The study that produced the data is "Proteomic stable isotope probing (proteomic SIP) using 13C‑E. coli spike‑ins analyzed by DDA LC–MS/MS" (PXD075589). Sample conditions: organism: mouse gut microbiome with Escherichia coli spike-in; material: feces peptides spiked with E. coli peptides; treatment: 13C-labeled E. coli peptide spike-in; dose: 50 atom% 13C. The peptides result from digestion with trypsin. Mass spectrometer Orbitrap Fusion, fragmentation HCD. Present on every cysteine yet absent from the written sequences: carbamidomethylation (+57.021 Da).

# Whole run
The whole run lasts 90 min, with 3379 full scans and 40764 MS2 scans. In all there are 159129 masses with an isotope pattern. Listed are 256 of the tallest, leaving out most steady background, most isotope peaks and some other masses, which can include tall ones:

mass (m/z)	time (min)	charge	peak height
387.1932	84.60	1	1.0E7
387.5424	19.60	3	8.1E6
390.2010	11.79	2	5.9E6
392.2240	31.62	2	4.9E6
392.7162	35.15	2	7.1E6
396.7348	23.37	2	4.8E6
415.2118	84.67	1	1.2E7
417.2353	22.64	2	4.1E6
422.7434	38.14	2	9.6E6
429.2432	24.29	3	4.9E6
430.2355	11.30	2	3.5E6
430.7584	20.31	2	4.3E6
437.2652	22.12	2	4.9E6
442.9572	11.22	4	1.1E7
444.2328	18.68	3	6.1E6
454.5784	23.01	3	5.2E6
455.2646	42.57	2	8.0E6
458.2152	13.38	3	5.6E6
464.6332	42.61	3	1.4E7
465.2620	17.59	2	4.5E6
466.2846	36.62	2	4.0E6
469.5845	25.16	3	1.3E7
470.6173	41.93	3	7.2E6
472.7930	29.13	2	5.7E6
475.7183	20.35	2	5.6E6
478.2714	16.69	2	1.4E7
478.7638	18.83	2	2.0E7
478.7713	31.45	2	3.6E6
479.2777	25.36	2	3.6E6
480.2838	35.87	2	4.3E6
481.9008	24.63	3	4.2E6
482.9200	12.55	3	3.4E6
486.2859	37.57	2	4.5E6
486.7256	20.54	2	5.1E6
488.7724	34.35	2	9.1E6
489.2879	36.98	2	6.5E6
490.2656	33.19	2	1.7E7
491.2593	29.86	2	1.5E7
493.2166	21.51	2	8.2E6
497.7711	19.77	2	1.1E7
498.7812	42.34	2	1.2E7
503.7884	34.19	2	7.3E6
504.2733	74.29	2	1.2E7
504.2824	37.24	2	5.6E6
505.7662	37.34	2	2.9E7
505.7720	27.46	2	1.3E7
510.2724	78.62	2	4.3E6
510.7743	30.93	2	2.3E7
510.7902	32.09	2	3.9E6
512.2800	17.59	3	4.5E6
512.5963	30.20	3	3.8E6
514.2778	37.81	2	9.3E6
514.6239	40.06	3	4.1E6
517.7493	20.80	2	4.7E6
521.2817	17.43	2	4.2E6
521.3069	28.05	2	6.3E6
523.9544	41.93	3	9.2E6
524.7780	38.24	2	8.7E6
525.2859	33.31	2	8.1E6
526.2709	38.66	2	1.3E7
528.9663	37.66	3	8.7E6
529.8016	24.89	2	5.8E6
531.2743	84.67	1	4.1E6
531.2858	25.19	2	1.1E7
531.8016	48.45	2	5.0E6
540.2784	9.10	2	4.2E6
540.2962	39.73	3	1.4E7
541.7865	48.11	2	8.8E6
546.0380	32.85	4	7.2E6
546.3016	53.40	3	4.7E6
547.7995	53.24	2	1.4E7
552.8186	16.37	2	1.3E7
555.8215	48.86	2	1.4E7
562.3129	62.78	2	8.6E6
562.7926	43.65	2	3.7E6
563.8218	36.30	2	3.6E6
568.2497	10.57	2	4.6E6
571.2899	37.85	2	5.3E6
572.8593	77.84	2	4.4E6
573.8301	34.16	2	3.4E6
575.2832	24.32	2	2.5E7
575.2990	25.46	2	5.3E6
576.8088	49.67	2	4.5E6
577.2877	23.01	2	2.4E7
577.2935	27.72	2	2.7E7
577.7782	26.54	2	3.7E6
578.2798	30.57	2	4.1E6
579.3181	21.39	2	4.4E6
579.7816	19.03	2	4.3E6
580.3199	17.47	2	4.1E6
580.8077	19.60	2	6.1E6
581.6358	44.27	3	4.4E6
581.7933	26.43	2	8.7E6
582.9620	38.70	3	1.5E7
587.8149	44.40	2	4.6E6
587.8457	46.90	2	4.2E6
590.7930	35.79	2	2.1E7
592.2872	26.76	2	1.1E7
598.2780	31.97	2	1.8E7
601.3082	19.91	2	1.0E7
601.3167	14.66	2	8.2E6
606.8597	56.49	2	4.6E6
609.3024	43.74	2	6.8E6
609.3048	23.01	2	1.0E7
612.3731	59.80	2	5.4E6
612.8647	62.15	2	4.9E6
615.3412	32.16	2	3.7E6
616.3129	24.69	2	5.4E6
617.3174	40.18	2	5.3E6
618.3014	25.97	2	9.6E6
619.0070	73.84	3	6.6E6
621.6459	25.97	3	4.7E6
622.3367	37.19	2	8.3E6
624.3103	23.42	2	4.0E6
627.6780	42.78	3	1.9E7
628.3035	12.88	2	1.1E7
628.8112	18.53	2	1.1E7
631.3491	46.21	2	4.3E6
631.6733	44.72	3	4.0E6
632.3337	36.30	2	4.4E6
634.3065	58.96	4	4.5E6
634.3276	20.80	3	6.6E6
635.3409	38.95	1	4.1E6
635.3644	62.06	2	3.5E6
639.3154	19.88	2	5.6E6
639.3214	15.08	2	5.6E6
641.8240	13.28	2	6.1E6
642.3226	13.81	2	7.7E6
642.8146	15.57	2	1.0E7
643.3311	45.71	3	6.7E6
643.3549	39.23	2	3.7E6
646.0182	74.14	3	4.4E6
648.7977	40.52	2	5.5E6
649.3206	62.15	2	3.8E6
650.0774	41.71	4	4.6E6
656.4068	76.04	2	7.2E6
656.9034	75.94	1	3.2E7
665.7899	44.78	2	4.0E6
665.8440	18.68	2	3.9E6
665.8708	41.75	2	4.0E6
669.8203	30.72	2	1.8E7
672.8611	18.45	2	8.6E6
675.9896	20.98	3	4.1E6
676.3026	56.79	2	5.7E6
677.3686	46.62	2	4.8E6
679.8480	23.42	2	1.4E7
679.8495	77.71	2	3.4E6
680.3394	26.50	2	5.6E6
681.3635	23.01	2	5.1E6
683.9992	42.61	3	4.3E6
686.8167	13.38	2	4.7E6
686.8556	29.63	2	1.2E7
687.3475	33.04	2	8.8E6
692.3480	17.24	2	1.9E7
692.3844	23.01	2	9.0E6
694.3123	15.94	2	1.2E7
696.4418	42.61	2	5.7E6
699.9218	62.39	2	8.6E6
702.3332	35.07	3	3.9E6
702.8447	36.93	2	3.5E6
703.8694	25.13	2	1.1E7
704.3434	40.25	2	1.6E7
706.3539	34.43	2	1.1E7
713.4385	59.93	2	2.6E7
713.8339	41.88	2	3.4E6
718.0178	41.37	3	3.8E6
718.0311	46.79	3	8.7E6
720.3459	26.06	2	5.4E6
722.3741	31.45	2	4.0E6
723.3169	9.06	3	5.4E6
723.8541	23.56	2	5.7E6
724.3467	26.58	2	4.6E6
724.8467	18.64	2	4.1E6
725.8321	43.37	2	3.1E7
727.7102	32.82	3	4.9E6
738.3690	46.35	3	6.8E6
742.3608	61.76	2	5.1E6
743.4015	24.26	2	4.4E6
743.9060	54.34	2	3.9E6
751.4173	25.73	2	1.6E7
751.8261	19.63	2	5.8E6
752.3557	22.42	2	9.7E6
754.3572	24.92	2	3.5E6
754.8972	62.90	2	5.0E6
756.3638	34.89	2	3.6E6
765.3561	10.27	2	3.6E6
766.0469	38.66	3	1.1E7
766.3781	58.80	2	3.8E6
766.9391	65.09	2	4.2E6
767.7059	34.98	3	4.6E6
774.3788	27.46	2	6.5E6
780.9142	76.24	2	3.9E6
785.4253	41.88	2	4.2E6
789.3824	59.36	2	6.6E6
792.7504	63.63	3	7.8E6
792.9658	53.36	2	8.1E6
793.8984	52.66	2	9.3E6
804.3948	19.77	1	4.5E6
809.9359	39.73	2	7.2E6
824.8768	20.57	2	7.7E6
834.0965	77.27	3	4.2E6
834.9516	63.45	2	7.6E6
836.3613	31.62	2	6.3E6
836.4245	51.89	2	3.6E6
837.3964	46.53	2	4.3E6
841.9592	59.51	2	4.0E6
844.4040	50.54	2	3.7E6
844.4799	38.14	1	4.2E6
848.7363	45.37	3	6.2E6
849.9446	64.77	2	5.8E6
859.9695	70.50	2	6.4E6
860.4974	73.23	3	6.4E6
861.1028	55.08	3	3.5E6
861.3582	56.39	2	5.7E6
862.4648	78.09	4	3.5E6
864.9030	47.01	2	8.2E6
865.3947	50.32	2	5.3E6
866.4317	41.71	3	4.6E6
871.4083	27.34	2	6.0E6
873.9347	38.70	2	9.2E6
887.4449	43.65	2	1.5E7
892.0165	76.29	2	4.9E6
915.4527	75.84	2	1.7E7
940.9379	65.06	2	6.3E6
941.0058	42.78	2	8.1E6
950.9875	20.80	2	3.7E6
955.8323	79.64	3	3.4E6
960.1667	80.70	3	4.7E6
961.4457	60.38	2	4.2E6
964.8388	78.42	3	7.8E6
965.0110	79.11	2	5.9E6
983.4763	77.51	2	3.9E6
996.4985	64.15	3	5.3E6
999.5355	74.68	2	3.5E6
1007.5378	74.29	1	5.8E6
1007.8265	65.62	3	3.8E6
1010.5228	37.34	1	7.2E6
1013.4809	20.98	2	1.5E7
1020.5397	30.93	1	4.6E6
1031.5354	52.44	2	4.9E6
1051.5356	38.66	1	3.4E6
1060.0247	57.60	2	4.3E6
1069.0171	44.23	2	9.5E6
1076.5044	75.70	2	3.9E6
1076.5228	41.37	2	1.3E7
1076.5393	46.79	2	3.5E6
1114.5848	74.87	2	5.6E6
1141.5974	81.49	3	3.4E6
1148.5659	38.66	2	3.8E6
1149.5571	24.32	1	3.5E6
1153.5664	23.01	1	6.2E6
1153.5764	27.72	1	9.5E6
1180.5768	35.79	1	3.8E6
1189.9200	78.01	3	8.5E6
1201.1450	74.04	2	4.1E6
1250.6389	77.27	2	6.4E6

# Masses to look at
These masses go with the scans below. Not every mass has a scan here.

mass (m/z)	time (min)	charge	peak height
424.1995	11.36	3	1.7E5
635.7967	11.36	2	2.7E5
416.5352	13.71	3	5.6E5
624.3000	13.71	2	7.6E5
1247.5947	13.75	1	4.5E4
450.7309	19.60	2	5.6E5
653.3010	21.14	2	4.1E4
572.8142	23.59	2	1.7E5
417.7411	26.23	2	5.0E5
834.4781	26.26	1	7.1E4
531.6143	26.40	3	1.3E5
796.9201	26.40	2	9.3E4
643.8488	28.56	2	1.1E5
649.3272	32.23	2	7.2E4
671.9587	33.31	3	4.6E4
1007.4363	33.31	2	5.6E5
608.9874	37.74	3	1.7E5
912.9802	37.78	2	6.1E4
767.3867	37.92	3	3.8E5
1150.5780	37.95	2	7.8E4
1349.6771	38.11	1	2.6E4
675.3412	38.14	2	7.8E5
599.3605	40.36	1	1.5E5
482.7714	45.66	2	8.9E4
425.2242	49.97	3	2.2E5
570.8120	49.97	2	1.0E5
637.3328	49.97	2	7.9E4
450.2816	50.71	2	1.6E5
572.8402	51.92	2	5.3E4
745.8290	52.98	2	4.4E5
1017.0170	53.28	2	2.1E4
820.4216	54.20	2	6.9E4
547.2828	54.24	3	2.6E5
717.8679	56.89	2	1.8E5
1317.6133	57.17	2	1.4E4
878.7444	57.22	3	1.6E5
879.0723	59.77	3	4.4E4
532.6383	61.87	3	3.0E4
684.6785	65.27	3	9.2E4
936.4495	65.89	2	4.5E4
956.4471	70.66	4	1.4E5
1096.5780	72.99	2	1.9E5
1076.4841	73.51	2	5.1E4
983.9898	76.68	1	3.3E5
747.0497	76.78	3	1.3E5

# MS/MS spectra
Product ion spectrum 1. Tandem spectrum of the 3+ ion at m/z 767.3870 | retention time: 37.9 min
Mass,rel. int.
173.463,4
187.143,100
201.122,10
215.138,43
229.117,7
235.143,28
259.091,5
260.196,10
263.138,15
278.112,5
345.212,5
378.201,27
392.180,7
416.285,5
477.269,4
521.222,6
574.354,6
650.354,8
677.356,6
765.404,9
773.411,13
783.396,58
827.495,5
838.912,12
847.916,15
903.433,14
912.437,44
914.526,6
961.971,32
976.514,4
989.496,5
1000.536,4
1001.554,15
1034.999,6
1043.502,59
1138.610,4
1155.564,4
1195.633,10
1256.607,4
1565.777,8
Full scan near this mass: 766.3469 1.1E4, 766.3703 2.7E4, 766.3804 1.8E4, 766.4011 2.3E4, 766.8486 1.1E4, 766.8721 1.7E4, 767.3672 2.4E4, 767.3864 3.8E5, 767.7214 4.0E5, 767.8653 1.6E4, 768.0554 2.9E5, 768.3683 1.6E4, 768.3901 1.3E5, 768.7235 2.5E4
Possible sequences:
1. TIYVEEPDSAGHSSGPVSAGVIK, probability 99%
Ions assigned:
a2: 187.143
int. VE-CO: 201.122
b2: 215.138
int. VE: 229.117
int. YV-CO: 235.143
int. EE: 259.091
y2: 260.196
int. YV: 263.138
b3: 378.201
int. YVE: 392.180
y4: 416.285
b4: 477.269
int. YVEE: 521.222
y6: 574.354
y15++: 677.356
y17++: 783.396
y9: 827.495
y18-H2O++: 838.912
y18++: 847.916
y19-H2O++: 903.433
y19++: 912.437
y10: 914.526
y20++: 961.971
y11: 1001.554
y21-NH3++: 1034.999
y21++: 1043.502
y12: 1138.610
y13: 1195.633
y17: 1565.777

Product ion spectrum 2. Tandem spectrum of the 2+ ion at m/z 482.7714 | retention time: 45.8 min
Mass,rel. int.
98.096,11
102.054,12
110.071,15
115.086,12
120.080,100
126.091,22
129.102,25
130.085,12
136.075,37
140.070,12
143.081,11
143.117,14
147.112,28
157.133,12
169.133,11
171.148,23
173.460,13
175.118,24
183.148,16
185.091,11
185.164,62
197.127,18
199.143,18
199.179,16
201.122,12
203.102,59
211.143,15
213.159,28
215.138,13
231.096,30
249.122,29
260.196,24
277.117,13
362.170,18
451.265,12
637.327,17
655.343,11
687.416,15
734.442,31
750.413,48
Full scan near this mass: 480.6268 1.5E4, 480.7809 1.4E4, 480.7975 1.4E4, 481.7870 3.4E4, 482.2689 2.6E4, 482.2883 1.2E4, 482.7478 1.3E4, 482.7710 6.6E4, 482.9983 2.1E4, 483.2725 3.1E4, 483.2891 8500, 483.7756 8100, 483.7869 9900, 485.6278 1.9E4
Possible sequences:
1. TEFDVILK, probability 90%
Ions assigned:
imm E: 102.054
imm F: 120.080
y1-H2O: 129.102
y1-NH3: 130.085
y1: 147.112
a2: 203.102
b2: 231.096
y2: 260.196
int. FDV: 362.170
y6: 734.442

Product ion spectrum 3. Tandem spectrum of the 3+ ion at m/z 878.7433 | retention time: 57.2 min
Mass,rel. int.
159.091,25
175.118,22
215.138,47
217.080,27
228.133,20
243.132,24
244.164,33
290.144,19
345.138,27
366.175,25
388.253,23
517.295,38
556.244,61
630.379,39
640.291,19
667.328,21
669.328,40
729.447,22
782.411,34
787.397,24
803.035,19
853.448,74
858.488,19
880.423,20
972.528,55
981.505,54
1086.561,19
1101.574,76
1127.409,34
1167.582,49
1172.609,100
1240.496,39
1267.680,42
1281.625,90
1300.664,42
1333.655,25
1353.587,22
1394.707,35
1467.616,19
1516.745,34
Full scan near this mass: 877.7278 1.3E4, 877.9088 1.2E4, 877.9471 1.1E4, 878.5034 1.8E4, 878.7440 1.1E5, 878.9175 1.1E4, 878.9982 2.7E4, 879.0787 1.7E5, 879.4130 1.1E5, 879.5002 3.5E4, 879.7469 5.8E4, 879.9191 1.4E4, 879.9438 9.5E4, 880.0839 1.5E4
Possible sequences:
1. EVHDSCNNGNIINWQALIHEDR, probability 99%
Ions assigned:
imm W: 159.091
y1: 175.118
int. NI: 228.133
y2: 290.144
b3: 366.175
y4: 556.244
y5: 669.328
y6: 782.411
y7: 853.448
y8: 981.505
b10: 1127.409
y9: 1167.582
b11: 1240.496
y10: 1281.625
b12: 1353.587
y11: 1394.707
b13: 1467.616

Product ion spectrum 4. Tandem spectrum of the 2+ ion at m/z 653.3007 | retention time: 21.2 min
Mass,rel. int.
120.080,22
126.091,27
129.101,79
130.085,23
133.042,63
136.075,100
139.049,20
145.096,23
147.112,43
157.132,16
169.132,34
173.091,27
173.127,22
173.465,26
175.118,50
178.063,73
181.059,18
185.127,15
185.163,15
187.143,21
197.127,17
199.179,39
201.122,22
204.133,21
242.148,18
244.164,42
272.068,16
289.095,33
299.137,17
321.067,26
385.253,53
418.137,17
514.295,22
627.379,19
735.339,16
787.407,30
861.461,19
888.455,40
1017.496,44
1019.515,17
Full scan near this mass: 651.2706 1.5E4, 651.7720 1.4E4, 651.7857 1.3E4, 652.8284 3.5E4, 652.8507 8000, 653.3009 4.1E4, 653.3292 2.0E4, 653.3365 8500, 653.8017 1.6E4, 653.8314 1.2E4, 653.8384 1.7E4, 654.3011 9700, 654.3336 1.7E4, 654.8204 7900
Possible sequences:
1. CQETCIEPIR, probability 99%
Ions assigned:
a1: 133.042
y1: 175.118
b2-NH3: 272.068
b2: 289.095
y3: 385.253
b3: 418.137
y4: 514.295
y5: 627.379
y6: 787.407
y7: 888.455
y8: 1017.496

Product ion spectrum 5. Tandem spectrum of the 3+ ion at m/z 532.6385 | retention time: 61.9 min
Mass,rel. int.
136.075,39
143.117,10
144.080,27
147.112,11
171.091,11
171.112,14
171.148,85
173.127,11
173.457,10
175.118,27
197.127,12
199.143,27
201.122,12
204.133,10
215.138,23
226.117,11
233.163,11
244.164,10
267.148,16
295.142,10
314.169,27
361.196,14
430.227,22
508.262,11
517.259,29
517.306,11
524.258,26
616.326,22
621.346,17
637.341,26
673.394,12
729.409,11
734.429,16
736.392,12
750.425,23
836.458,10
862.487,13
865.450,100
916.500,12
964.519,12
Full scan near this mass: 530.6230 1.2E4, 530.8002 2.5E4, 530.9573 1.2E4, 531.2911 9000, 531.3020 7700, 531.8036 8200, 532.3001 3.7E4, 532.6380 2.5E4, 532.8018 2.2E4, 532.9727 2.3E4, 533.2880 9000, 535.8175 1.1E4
Possible sequences:
1. VPTANLASILVSPEGK, probability 90%
Ions assigned:
y1: 147.112
b2: 197.127
y2: 204.133
y4: 430.227
y5: 517.259
y6: 616.326
y7: 729.409
b8-H2O: 736.392

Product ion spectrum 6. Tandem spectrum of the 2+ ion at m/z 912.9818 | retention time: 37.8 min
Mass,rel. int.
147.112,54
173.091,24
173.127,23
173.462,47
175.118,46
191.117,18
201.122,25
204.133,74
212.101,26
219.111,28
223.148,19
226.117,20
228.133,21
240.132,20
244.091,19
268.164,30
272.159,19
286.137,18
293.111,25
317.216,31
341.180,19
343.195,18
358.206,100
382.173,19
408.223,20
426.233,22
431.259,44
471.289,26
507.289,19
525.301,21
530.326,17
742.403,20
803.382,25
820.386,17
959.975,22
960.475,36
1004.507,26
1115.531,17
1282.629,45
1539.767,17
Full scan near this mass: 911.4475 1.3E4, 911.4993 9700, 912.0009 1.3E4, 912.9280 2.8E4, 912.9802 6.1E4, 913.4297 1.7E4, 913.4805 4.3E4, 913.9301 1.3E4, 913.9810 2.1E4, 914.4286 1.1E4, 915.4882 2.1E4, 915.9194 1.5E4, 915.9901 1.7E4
Possible sequences:
1. ATIGTVGNEDHSLVNLGK, probability 99%
Ions assigned:
y1: 147.112
b2: 173.091
y2: 204.133
b3-H2O: 268.164
int. TIG: 272.159
y3: 317.216
b4: 343.195
b5-H2O: 426.233
y4: 431.259
b6-H2O: 525.301
y5: 530.326
y12: 1282.629
y15: 1539.767

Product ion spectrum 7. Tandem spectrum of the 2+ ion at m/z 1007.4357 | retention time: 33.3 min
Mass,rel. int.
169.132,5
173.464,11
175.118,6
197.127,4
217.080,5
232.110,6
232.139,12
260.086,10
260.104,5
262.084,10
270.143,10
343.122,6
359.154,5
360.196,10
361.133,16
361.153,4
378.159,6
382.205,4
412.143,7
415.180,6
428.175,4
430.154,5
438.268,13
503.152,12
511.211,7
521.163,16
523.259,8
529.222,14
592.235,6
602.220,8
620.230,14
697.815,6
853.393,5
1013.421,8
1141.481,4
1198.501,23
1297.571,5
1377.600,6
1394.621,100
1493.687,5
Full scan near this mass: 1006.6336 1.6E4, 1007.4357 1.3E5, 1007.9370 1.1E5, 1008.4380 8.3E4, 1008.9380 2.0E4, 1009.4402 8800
Possible sequences:
1. SGDTCVPVGQCGCLYQGR, probability 99%
Ions assigned:
int. VP-CO: 169.132
y1: 175.118
int. VP: 197.127
int. DT: 217.080
int. CV-CO: 232.110
y2: 232.139
b3: 260.086
int. CV: 260.104
int. TC: 262.084
b4-H2O: 343.122
y3: 360.196
b4: 361.133
int. TCV: 361.153
int. PVGQ: 382.205
b5-H2O: 503.152
b5: 521.163
y4: 523.259
a6: 592.235
b6-H2O: 602.220
b6: 620.230
y12++: 697.815
y7: 853.393
y8: 1013.421
y9: 1141.481
y10: 1198.501
y11: 1297.571
y12-NH3: 1377.600
y12: 1394.621
y13: 1493.687

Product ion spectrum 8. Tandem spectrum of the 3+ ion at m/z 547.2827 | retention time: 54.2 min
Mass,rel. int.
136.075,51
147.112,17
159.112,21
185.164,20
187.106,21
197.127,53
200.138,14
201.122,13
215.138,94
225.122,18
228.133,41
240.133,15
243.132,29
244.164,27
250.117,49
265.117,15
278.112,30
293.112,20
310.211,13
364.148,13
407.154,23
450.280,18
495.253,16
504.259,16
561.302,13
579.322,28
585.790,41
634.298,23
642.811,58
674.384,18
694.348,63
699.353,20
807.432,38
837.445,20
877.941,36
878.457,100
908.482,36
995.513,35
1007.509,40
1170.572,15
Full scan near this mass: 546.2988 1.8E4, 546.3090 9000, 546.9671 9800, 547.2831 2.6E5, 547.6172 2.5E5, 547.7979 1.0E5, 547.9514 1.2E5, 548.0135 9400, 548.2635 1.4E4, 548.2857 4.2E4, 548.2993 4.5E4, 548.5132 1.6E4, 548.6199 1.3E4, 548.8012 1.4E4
Possible sequences:
1. ELINYEALDEFRK, probability 99%
Ions assigned:
imm Y: 136.075
y1: 147.112
int. IN-CO: 200.138
a2: 215.138
b2-H2O: 225.122
int. IN: 228.133
b2: 243.132
int. NY-CO: 250.117
int. YE-CO: 265.117
int. NY: 278.112
int. YE: 293.112
int. YEA: 364.148
int. NYE: 407.154
y3: 450.280
y8-H2O++: 495.253
y8++: 504.259
y4: 579.322
y9++: 585.790
y10-NH3++: 634.298
y10++: 642.811
y5: 694.348
y11++: 699.353
y6: 807.432
y8: 1007.509
y9: 1170.572
Probable second peptide in the scan: VSAYIDWIK (2+), giving b2 187.106, y4 561.302, y5 674.384, y6 837.445, y7 908.482, y8 995.513

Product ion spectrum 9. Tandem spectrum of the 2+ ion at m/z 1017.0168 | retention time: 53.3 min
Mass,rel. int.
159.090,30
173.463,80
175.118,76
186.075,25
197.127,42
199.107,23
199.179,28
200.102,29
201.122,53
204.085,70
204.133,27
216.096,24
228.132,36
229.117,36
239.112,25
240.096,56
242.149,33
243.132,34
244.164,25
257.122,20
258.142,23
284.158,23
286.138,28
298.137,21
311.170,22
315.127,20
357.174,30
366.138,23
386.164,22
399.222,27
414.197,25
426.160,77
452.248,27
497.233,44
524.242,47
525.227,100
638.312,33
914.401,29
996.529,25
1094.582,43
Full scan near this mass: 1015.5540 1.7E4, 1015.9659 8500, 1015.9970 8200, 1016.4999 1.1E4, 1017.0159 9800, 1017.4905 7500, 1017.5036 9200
Possible sequences: not identified

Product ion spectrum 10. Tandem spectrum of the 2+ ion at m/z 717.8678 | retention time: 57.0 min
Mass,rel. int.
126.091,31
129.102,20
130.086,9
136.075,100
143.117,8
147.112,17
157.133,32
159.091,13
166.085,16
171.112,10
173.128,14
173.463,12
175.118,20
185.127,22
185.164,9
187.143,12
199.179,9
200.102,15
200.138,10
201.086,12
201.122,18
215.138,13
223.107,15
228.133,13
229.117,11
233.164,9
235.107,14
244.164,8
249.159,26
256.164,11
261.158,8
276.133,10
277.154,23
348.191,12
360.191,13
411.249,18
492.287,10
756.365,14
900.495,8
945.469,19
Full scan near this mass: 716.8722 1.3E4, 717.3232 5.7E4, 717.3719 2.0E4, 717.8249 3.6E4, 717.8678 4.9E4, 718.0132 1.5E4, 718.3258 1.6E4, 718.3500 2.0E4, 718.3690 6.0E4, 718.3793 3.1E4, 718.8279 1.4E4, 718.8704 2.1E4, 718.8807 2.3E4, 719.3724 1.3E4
Possible sequences: not identified

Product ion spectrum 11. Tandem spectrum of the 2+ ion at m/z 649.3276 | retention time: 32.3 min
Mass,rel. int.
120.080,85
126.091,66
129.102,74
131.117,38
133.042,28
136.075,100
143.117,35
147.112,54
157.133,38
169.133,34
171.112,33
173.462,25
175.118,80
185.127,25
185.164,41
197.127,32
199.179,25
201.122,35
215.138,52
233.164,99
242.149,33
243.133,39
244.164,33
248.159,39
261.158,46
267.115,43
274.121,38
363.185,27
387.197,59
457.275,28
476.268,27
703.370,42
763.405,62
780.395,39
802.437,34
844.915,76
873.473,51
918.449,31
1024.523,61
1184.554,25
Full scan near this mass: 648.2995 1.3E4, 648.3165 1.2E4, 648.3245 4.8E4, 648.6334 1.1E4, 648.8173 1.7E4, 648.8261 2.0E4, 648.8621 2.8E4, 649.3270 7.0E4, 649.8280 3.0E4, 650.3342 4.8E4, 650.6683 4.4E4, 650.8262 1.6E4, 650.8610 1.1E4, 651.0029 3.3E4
Possible sequences:
1. ICGNYTIIDTK, probability 99%
Ions assigned:
y1-H2O: 129.102
imm C(cam): 133.042
imm Y: 136.075
y1: 147.112
y2: 248.159
b2: 274.121
y3: 363.185
y4: 476.268
y9: 1024.523
y10: 1184.554

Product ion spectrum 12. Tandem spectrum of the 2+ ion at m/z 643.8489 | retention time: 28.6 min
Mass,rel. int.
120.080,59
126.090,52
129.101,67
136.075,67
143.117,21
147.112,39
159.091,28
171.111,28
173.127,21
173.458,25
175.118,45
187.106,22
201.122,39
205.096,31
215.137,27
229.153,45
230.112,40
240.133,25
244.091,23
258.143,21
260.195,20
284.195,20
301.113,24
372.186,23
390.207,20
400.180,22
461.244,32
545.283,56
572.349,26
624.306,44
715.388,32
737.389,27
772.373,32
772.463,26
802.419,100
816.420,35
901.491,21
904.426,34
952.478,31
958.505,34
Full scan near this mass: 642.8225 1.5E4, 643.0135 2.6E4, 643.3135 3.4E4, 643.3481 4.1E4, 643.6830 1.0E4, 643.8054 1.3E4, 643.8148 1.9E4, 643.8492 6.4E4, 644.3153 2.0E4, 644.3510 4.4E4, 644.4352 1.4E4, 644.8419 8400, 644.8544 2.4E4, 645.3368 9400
Possible sequences:
1. IGSAGVSAVPMAAR, probability 99%
Ions assigned:
a2: 143.117
b2: 171.111
y1: 175.118
b3-H2O: 240.133
b3: 258.143
y5: 545.283
y7: 715.388
y8: 802.419
y9: 901.491
b11-H2O: 952.478
y10: 958.505

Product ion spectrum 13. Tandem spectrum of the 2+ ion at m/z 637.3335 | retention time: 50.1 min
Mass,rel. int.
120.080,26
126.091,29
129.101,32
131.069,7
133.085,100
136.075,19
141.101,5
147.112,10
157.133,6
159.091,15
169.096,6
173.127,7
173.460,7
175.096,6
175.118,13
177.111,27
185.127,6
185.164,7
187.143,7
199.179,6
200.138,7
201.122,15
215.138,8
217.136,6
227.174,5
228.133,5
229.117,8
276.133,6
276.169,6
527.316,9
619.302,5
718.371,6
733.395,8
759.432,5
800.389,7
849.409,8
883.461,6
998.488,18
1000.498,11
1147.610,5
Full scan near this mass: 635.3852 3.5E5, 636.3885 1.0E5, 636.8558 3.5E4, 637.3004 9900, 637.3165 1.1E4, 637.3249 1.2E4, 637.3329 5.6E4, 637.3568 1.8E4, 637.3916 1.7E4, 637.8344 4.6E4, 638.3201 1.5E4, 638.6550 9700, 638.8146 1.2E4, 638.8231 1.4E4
Possible sequences:
1. FKDYADVLFR, probability 90%
Ions assigned:
imm F: 120.080
imm Y: 136.075
y1: 175.118
b2: 276.169
y7: 883.461
y8: 998.488

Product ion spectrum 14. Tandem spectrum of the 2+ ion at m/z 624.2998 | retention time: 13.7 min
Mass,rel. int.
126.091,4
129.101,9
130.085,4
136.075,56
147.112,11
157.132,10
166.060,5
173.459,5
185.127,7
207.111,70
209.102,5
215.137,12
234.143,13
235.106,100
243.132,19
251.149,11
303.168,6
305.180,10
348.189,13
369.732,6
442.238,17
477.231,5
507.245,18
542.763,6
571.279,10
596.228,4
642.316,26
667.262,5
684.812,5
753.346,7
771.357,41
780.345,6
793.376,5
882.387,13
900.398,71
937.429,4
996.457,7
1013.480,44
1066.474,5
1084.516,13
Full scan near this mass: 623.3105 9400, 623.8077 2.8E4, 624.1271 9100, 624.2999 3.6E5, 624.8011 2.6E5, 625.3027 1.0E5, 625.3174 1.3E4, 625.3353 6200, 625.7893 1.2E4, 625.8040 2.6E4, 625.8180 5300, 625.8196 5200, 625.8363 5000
Possible sequences:
1. YAIEEAEHASK, probability 99%
Ions assigned:
y1-H2O: 129.101
y1-NH3: 130.085
imm Y: 136.075
y1: 147.112
int. AI-CO: 157.132
int. AI: 185.127
a2: 207.111
int. HA: 209.102
int. IE-CO: 215.137
y2: 234.143
b2: 235.106
int. IE: 243.132
y3: 305.180
b3: 348.189
y4: 442.238
b4: 477.231
y9++: 507.245
y10++: 542.763
y5: 571.279
y6: 642.316
y7-H2O: 753.346
y7: 771.357
y8-H2O: 882.387
y8: 900.398
y9-NH3: 996.457
y9: 1013.480
y10: 1084.516

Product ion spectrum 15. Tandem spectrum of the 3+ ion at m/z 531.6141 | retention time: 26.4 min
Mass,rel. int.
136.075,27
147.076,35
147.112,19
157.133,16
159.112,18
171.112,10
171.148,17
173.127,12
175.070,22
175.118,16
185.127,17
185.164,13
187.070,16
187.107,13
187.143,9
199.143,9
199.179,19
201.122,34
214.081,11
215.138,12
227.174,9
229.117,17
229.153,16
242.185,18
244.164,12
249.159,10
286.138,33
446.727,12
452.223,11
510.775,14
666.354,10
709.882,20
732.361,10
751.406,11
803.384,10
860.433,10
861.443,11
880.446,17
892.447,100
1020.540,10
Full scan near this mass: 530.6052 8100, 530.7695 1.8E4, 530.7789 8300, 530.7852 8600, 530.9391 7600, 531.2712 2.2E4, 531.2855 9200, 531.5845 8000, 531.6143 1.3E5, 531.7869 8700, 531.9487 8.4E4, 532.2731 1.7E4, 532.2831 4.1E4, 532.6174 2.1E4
Possible sequences:
1. SSGEVLKPETINYR, probability 90%
Ions assigned:
imm Y: 136.075
a2: 147.076
b2: 175.070
y1: 175.118
int. GE: 187.070
int. TI-CO: 187.143
int. EV-CO: 201.122
b3-H2O: 214.081
int. TI: 215.138
int. EV: 229.117
int. LK: 242.185
int. GEV: 286.138
y7++: 446.727
y3: 452.223
y8++: 510.775
y5: 666.354
y12++: 709.882
y7: 892.447
y8: 1020.540

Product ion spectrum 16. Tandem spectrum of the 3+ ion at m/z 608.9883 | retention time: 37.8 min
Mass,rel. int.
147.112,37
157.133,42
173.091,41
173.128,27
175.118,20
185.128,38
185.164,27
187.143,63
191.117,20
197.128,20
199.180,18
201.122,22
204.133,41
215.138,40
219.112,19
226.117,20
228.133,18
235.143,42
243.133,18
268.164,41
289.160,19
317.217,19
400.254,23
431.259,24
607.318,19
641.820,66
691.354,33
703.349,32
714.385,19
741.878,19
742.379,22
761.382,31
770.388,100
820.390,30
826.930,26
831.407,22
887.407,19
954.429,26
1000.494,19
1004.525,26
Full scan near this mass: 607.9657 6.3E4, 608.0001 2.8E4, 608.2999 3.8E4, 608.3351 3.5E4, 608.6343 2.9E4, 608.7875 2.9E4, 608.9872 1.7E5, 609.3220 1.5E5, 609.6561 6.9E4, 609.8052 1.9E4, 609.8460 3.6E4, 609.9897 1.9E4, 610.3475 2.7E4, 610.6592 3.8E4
The same neutral mass as scan 6, at another charge and at about the same time. The peaks in common include that scan's b2, y1, y2, y3 and y4.
Possible sequences:
1. ATIGTVGNEDHSLVNLGK, probability 99%
Ions assigned:
y1: 147.112
b2: 173.091
int. TV-CO: 173.128
int. TI-CO: 187.143
int. TI-H2O: 197.128
int. TV: 201.122
y2: 204.133
int. TI: 215.138
int. NL: 228.133
b3-H2O: 268.164
y3: 317.217
y4: 431.259
y12++: 641.820
y13++: 691.354
y14++: 741.878
y14++ M+1: 742.379
y15-H2O++: 761.382
y15++: 770.388
y16++: 826.930
b17-NH3++: 831.407

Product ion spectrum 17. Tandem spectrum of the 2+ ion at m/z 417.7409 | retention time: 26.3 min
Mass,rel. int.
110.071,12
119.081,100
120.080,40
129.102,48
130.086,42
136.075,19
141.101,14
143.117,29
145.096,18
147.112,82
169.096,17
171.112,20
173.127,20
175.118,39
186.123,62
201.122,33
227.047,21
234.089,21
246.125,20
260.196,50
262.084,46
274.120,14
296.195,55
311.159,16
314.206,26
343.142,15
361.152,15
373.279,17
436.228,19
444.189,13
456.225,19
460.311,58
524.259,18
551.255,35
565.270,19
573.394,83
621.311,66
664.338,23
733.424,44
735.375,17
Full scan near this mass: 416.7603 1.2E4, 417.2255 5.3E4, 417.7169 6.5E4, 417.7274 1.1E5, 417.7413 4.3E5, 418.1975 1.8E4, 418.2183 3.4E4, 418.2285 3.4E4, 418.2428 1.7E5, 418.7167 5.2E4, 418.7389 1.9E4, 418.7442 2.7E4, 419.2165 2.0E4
Possible sequences:
1. TCLSLIK, probability 98%
Ions assigned:
y1-H2O: 129.102
y1-NH3: 130.086
y1: 147.112
a2: 234.089
y2: 260.196
b2: 262.084
int. LSL-H2O: 296.195
int. LSL: 314.206
int. CLS-H2O: 343.142
int. CLS: 361.152
y3: 373.279
b4-H2O: 444.189
y4: 460.311
y5: 573.394
y6: 733.424

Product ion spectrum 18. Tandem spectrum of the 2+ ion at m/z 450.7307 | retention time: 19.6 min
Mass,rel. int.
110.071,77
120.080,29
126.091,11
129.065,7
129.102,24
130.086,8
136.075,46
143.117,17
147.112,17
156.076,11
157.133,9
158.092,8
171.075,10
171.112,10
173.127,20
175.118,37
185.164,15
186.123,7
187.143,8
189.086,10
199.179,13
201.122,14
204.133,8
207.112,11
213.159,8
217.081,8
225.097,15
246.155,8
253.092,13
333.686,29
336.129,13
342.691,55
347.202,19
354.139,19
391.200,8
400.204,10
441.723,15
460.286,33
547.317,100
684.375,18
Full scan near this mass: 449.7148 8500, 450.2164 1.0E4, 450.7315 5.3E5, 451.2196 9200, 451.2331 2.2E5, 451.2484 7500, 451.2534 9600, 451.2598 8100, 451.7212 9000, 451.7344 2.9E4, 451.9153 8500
Possible sequences:
1. TDHSITAR, probability 99%
Ions assigned:
imm H: 110.071
y1-NH3: 158.092
int. SI-CO: 173.127
y1: 175.118
a2: 189.086
int. SI: 201.122
b2: 217.081
int. HS: 225.097
y2: 246.155
int. DH: 253.092
y6-H2O++: 333.686
b3-H2O: 336.129
y6++: 342.691
y3: 347.202
b3: 354.139
y7-H2O++: 391.200
y7++: 400.204
p-H2O++: 441.723
y4: 460.286
y5: 547.317
y6: 684.375

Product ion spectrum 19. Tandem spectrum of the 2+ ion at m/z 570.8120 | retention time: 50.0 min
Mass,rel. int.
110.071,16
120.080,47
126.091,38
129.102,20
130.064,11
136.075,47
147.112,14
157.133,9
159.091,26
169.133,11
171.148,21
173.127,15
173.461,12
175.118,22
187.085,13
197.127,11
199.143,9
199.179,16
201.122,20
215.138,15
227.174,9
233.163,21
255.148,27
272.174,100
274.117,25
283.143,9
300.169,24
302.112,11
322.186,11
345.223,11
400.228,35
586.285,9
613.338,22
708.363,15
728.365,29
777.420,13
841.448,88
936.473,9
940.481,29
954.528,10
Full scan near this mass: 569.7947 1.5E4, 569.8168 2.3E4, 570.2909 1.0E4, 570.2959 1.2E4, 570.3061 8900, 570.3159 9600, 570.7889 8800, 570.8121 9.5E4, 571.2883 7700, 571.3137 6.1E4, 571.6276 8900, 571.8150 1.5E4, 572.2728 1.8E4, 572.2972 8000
Possible sequences:
1. WLLDNVPGAR, probability 50%
2. WILDNVPGAR, probability 50%
Ions assigned (first sequence):
imm W: 159.091
y1: 175.118
a2: 272.174
b2: 300.169
y4: 400.228
y6: 613.338
y7: 728.365
y8: 841.448
y9: 954.528

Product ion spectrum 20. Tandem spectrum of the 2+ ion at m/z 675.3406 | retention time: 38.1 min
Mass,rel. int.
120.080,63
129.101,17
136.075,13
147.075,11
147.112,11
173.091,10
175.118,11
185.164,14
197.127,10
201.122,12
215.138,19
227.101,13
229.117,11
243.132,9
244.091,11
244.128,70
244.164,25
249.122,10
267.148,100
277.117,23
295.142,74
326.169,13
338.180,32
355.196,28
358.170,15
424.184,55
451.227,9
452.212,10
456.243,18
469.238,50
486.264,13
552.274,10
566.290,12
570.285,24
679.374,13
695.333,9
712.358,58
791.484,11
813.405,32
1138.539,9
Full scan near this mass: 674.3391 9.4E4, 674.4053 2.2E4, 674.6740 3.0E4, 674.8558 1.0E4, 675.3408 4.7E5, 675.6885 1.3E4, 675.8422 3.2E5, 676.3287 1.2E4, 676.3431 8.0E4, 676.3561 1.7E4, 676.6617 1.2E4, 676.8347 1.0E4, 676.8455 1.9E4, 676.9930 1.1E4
Possible sequences:
1. FFEITPEKNPQ, probability 99%
Ions assigned:
imm F: 120.080
y1: 147.075
int. IT-H2O: 197.127
int. IT: 215.138
y2-NH3: 227.101
int. EI: 243.132
y2: 244.128
int. FE-CO: 249.122
a2: 267.148
int. FE: 277.117
b2: 295.142
int. PEK: 355.196
y3: 358.170
b3: 424.184
int. TPEK: 456.243
y4-NH3: 469.238
y4: 486.264
int. PEKNP: 566.290
y6-NH3: 695.333
y6: 712.358
y7: 813.405

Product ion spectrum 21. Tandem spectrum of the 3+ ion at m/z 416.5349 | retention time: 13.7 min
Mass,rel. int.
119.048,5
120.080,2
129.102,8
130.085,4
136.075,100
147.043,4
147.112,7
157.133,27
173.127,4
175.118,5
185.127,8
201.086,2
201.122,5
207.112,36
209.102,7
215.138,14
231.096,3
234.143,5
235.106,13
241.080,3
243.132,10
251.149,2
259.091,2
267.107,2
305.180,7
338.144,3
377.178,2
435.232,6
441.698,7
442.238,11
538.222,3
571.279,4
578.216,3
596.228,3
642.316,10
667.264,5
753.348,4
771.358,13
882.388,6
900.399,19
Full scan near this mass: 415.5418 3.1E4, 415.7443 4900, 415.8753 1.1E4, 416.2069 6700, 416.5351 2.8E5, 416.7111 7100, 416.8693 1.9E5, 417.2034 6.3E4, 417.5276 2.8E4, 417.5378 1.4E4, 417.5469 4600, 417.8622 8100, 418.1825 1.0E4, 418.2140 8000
Same neutral mass as scan 14, in a different charge state and at about the same time. Shared peaks include that scan's y1, y2, y3, y4, y5, y6, y7 and y8.
Possible sequences:
1. YAIEEAEHASK, probability 99%
Ions assigned:
y1-H2O: 129.102
y1-NH3: 130.085
imm Y: 136.075
y1: 147.112
int. AI-CO: 157.133
int. AI: 185.127
int. EA: 201.086
a2: 207.112
int. HA: 209.102
int. IE-CO: 215.138
int. EE-CO: 231.096
y2: 234.143
b2: 235.106
int. EE-H2O: 241.080
int. IE: 243.132
int. EE: 259.091
int. EH: 267.107
y3: 305.180
int. AEH: 338.144
y7-H2O++: 377.178
y8-H2O++: 441.698
y4: 442.238
y5: 571.279
y6: 642.316
y7-H2O: 753.348
y7: 771.358
y8-H2O: 882.388
y8: 900.399

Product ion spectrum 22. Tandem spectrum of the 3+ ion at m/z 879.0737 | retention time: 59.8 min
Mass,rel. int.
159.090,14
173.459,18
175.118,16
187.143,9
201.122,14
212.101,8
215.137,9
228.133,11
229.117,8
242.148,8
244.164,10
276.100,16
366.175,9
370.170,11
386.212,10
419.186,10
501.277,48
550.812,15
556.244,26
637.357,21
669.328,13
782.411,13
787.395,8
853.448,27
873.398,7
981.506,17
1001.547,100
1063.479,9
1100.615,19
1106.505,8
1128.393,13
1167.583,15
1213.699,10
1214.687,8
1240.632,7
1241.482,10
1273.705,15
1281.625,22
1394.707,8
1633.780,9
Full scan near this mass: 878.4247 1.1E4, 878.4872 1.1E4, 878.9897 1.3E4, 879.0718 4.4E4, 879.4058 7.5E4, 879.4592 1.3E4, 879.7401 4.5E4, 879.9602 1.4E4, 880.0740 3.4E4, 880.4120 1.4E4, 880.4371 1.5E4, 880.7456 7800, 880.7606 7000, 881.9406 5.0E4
Relative to scan 3, the neutral mass is about 0.99 Da heavier. The peaks in common include that scan's y4, y5, y6, y7, y8, y9, y10 and y11. Shifted by that mass: that scan's b10 to 1128.393, b11 to 1241.482.
Possible sequences:
1. EVHDSCNN(+0.98)GNIINWQALIHEDR, probability 60%
2. EVHDSCNNGN(+0.98)IINWQALIHEDR, probability 25%
3. EVHDSCN(+0.98)NGNIINWQALIHEDR, probability 15%
Ions assigned (first sequence):
imm W: 159.090
y1: 175.118
a2: 201.122
b2: 229.117
b3: 366.175
y3: 419.186
y4: 556.244
y5: 669.328
y6: 782.411
y7: 853.448
y8: 981.506
b10: 1128.393
y9: 1167.583
b11: 1241.482
y10: 1281.625
y11: 1394.707

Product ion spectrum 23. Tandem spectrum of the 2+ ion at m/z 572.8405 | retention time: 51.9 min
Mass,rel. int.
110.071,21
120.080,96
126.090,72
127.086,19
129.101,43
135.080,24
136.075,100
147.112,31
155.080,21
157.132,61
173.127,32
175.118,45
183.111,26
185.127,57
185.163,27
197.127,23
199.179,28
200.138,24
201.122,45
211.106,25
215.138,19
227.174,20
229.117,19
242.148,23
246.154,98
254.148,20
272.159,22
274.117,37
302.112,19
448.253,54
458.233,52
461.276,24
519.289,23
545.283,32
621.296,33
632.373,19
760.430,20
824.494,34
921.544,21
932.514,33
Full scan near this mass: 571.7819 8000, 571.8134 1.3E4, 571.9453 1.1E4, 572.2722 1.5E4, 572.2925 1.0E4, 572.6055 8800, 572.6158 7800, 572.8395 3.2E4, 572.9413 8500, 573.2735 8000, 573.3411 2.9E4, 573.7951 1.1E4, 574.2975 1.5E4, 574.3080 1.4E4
Possible sequences:
1. LASLQLAPFGK, probability 99%
Ions assigned:
imm F: 120.080
y1-H2O: 129.101
y1: 147.112
a2: 157.132
b2: 185.127
b3-H2O: 254.148
b3: 272.159
y4: 448.253
y5: 519.289
y6: 632.373
y7: 760.430

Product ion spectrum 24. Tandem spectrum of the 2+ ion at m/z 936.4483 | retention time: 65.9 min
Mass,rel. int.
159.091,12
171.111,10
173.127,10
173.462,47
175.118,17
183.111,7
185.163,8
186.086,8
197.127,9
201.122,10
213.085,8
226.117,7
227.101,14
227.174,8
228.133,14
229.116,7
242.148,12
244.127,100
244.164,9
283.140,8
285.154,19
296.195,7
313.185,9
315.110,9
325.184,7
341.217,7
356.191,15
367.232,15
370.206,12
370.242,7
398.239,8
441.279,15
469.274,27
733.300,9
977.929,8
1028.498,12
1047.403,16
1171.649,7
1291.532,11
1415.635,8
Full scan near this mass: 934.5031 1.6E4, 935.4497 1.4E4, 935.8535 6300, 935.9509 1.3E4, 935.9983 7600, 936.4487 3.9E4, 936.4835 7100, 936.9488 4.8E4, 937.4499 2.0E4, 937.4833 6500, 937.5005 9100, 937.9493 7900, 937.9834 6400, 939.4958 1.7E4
Possible sequences:
1. GALGVAIPGCPETFEEPQ, probability 60%
2. anything else, probability 40%
Ions assigned:
y2-H2O: 226.117
y2-NH3: 227.101
int. GVA: 228.133
b3: 242.148
y2: 244.127
int. PGC: 315.110
int. ALGV: 341.217
a5: 370.242
b5: 398.239
a6: 441.279
b6: 469.274
y6-NH3: 733.300

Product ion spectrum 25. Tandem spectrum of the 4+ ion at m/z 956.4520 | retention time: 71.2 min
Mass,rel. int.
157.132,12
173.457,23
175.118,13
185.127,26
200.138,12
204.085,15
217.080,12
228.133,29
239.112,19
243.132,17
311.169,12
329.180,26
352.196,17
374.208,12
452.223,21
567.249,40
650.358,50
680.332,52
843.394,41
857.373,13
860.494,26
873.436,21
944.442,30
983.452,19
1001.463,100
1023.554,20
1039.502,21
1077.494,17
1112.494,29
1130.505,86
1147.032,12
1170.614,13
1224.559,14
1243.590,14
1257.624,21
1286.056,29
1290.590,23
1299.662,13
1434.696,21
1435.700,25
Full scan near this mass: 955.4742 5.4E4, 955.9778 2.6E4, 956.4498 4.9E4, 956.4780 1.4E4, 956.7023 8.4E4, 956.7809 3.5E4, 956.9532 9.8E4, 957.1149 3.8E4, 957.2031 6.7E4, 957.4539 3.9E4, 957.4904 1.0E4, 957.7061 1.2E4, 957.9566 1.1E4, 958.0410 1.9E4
Possible sequences:
1. THLANLPIYFEYQDKNETDTDAIEGTYLDNYR, probability 99%
Ions assigned:
int. LA-CO: 157.132
y1: 175.118
int. LA: 185.127
int. NL-CO: 200.138
int. TD: 217.080
int. NL: 228.133
b2: 239.112
int. IE: 243.132
b3: 352.196
b7++: 374.208
y3: 452.223
y4: 567.249
b6: 650.358
y5: 680.332
y6: 843.394
b8: 860.494
y7: 944.442
y8-H2O: 983.452
y8: 1001.463
b9: 1023.554
y9-H2O: 1112.494
y9: 1130.505
b19++: 1147.032
b10: 1170.614
y10: 1243.590
b22++: 1290.590
b11: 1299.662

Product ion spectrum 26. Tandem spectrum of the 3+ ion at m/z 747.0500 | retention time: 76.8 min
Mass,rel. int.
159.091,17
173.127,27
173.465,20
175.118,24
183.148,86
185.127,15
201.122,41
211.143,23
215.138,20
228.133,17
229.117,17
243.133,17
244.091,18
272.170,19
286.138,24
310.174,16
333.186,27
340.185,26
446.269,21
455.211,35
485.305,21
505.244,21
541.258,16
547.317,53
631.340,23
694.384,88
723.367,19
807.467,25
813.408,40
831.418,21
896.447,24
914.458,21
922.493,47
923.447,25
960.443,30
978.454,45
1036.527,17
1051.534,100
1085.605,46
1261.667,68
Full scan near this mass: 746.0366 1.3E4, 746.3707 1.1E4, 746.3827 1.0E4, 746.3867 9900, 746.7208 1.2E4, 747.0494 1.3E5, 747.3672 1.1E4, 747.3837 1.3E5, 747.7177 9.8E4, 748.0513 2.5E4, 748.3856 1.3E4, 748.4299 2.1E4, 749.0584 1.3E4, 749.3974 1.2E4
Possible sequences:
1. VDAIYVPTDN(+0.98)LLAEGMSTLSK via the M+1 peak, probability 40%
2. VDAIYVPTDNLLAEGMSTLSK via the M+2 peak, probability 15%
3. anything else, probability 45%
Ions assigned (first sequence):
b3: 286.138
y7: 723.367
y9: 923.447
y10: 1036.527

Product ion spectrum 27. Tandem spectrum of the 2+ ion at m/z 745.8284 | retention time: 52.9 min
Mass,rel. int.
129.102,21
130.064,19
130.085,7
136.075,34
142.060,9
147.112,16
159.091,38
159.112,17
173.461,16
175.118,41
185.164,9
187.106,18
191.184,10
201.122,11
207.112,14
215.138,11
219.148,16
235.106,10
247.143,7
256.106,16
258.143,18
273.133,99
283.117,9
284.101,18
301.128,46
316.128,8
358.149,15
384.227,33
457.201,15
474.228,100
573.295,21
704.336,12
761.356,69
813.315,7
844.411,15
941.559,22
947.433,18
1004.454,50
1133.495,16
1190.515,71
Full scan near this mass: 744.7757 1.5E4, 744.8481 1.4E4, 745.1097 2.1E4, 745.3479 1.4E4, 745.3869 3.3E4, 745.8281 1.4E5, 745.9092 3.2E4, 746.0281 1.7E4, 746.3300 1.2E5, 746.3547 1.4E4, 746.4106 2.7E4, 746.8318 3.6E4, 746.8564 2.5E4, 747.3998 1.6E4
Possible sequences:
1. NWGEGWGMVPSDR, probability 99%
Ions assigned:
imm W: 159.091
y1: 175.118
a2: 273.133
b2-H2O: 283.117
b2-NH3: 284.101
b2: 301.128
b3: 358.149
y4-NH3: 457.201
y4: 474.228
y5: 573.295
y6: 704.336
y7: 761.356
y8: 947.433
y9: 1004.454
y10: 1133.495
y11: 1190.515

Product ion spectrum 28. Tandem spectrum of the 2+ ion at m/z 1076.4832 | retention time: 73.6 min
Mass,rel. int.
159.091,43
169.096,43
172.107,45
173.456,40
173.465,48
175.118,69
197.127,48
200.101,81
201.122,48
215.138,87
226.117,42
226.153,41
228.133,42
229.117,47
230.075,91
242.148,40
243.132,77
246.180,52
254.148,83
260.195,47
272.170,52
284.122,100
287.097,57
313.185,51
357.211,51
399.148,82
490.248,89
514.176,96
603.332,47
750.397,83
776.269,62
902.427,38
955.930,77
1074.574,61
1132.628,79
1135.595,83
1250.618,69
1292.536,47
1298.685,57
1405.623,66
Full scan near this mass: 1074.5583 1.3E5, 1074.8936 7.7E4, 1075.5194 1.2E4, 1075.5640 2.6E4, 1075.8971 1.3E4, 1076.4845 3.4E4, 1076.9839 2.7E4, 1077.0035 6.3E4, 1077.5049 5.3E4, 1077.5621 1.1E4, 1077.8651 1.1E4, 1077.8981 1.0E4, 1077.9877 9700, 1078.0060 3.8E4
Possible sequences:
1. NDGVDFVLECTGFYTSAEK, probability 90%
Ions assigned:
b2: 230.075
b3: 287.097
y8: 902.427
y11: 1292.536
y12: 1405.623

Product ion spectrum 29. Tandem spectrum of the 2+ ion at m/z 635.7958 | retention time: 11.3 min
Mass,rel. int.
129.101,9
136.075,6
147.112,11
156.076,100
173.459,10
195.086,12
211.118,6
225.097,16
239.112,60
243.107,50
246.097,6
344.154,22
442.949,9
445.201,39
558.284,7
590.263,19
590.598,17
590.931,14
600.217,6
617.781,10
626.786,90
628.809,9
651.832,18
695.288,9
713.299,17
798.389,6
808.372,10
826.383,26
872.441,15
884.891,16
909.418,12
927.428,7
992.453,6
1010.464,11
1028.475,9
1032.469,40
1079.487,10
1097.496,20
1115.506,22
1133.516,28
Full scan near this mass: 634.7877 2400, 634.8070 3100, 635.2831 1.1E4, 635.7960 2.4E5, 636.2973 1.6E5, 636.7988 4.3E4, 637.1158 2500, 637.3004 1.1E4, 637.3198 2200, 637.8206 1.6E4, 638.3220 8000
Possible sequences:
1. HTCGGSLITTSH, probability 99%
Ions assigned:
y1: 156.076
a2: 211.118
y2-H2O: 225.097
b2: 239.112
y2: 243.107
y3: 344.154
y4: 445.201
y5: 558.284
b6: 600.217
p-H2O++: 626.786
b7-H2O: 695.288
b7: 713.299
a8: 798.389
b8-H2O: 808.372
b8: 826.383
y9: 872.441
b9-H2O: 909.418
b9: 927.428
b10-H2O: 1010.464
b10: 1028.475
y10: 1032.469
b11-H2O: 1097.496
b11: 1115.506
y11: 1133.516

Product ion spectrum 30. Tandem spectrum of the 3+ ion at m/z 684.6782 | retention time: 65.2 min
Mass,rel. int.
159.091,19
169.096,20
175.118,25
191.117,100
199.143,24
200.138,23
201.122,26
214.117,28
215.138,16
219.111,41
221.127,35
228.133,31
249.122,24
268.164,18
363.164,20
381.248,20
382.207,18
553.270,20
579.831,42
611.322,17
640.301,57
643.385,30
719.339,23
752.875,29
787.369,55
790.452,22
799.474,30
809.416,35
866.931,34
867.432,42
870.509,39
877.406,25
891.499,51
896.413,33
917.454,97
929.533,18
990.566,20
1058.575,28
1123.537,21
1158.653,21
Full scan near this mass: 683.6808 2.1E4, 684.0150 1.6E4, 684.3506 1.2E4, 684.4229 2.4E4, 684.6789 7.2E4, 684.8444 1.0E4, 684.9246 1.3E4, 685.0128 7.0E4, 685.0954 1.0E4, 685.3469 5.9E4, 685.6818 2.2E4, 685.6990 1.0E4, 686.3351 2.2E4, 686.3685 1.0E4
Possible sequences:
1. AFTDLTRPYSIFSYNTR, probability 99%
Ions assigned:
y1: 175.118
a2: 191.117
b2: 219.111
y4: 553.270
y5: 640.301
y12++: 752.875
y6: 787.369
y13++: 809.416
y14++: 866.931
y14++ M+1: 867.432
y15++: 917.454

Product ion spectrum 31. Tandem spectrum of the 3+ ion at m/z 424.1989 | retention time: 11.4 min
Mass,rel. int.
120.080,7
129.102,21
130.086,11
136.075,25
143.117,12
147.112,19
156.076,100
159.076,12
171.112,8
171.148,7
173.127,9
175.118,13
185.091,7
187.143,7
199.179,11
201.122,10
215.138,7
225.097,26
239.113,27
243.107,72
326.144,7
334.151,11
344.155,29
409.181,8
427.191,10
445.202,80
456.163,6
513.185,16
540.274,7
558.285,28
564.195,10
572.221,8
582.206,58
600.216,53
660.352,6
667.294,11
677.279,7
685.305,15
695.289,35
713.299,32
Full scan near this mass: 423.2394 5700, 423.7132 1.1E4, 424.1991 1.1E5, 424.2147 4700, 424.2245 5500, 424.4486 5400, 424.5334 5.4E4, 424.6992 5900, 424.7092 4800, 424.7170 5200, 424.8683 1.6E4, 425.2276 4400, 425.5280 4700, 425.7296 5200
The same neutral mass as scan 29, at another charge and at about the same time. Recurring here: that scan's b2, b6, b7, y1, y2, y3, y4 and y5.
Possible sequences:
1. HTCGGSLITTSH, probability 99%
Ions assigned:
y1: 156.076
int. SL-CO: 173.127
int. IT-CO: 187.143
int. SL: 201.122
int. IT: 215.138
y2-H2O: 225.097
b2: 239.113
y2: 243.107
y3-H2O: 326.144
y3: 344.155
y4-H2O: 427.191
y4: 445.202
b4: 456.163
b5: 513.185
y5-H2O: 540.274
y5: 558.285
a6: 572.221
b6-H2O: 582.206
b6: 600.216
a7: 685.305
b7-H2O: 695.289
b7: 713.299

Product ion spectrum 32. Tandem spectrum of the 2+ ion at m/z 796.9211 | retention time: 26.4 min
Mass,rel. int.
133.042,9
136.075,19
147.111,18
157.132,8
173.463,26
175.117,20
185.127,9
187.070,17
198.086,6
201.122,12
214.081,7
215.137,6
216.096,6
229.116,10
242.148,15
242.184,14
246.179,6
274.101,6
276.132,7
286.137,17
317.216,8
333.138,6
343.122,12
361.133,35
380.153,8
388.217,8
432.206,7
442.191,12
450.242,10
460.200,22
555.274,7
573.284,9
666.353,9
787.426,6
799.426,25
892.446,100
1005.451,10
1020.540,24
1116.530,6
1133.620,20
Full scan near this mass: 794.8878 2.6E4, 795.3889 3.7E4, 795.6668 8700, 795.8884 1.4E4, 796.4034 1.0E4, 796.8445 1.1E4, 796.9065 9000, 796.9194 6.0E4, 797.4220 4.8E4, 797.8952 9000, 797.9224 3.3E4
Same neutral mass as scan 15, at another charge and at about the same time. Shared peaks include that scan's y1, y5, y7 and y8.
Possible sequences:
1. SSGEVLKPETINYR, probability 90%
Ions assigned:
imm Y: 136.075
y1: 175.117
int. GE: 187.070
int. EV-CO: 201.122
b3-H2O: 214.081
int. TI: 215.137
int. EV: 229.116
int. LK: 242.184
int. SGE: 274.101
int. GEV: 286.137
a4: 333.138
b4-H2O: 343.122
b4: 361.133
a5: 432.206
b5-H2O: 442.191
b5: 460.200
b6-H2O: 555.274
b6: 573.284
y5: 666.353
y7: 892.446
y8: 1020.540
y9: 1133.620

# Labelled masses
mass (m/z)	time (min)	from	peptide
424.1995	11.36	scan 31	HTCGGSLITTSH
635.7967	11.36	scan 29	HTCGGSLITTSH
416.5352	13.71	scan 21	YAIEEAEHASK
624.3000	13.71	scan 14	YAIEEAEHASK
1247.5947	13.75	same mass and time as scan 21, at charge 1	YAIEEAEHASK
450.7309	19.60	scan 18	TDHSITAR
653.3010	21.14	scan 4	CQETCIEPIR
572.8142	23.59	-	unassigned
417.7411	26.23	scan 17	TCLSLIK
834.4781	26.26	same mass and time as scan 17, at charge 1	TCLSLIK
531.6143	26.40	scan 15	SSGEVLKPETINYR
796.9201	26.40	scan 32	SSGEVLKPETINYR
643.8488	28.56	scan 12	IGSAGVSAVPMAAR
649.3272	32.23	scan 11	ICGNYTIIDTK
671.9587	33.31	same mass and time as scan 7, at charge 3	SGDTCVPVGQCGCLYQGR
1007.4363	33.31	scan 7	SGDTCVPVGQCGCLYQGR
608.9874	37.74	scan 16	ATIGTVGNEDHSLVNLGK
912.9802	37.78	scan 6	ATIGTVGNEDHSLVNLGK
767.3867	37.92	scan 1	TIYVEEPDSAGHSSGPVSAGVIK
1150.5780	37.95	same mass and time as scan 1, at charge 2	TIYVEEPDSAGHSSGPVSAGVIK
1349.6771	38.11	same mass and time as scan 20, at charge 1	FFEITPEKNPQ
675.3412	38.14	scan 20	FFEITPEKNPQ
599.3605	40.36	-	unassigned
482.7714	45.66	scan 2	TEFDVILK
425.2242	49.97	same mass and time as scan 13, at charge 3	FKDYADVLFR
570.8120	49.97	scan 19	WLLDNVPGAR (I or L uncertain)
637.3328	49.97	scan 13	FKDYADVLFR
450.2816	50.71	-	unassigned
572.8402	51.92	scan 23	LASLQLAPFGK
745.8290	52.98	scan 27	NWGEGWGMVPSDR
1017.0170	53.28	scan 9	unassigned
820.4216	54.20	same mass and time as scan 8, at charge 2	ELINYEALDEFRK
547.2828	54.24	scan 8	ELINYEALDEFRK
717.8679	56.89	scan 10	unassigned
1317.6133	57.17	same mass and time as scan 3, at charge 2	EVHDSCNNGNIINWQALIHEDR
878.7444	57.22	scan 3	EVHDSCNNGNIINWQALIHEDR
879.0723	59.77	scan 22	EVHDSCNN(+0.98)GNIINWQALIHEDR (site uncertain)
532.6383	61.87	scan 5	VPTANLASILVSPEGK
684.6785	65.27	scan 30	AFTDLTRPYSIFSYNTR
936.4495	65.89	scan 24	GALGVAIPGCPETFEEPQ (uncertain)
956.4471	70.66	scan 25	THLANLPIYFEYQDKNETDTDAIEGTYLDNYR
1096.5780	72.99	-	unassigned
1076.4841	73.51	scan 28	NDGVDFVLECTGFYTSAEK
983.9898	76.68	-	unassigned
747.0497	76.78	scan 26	VDAIYVPTDN(+0.98)LLAEGMSTLSK via the M+1 peak (only a guess)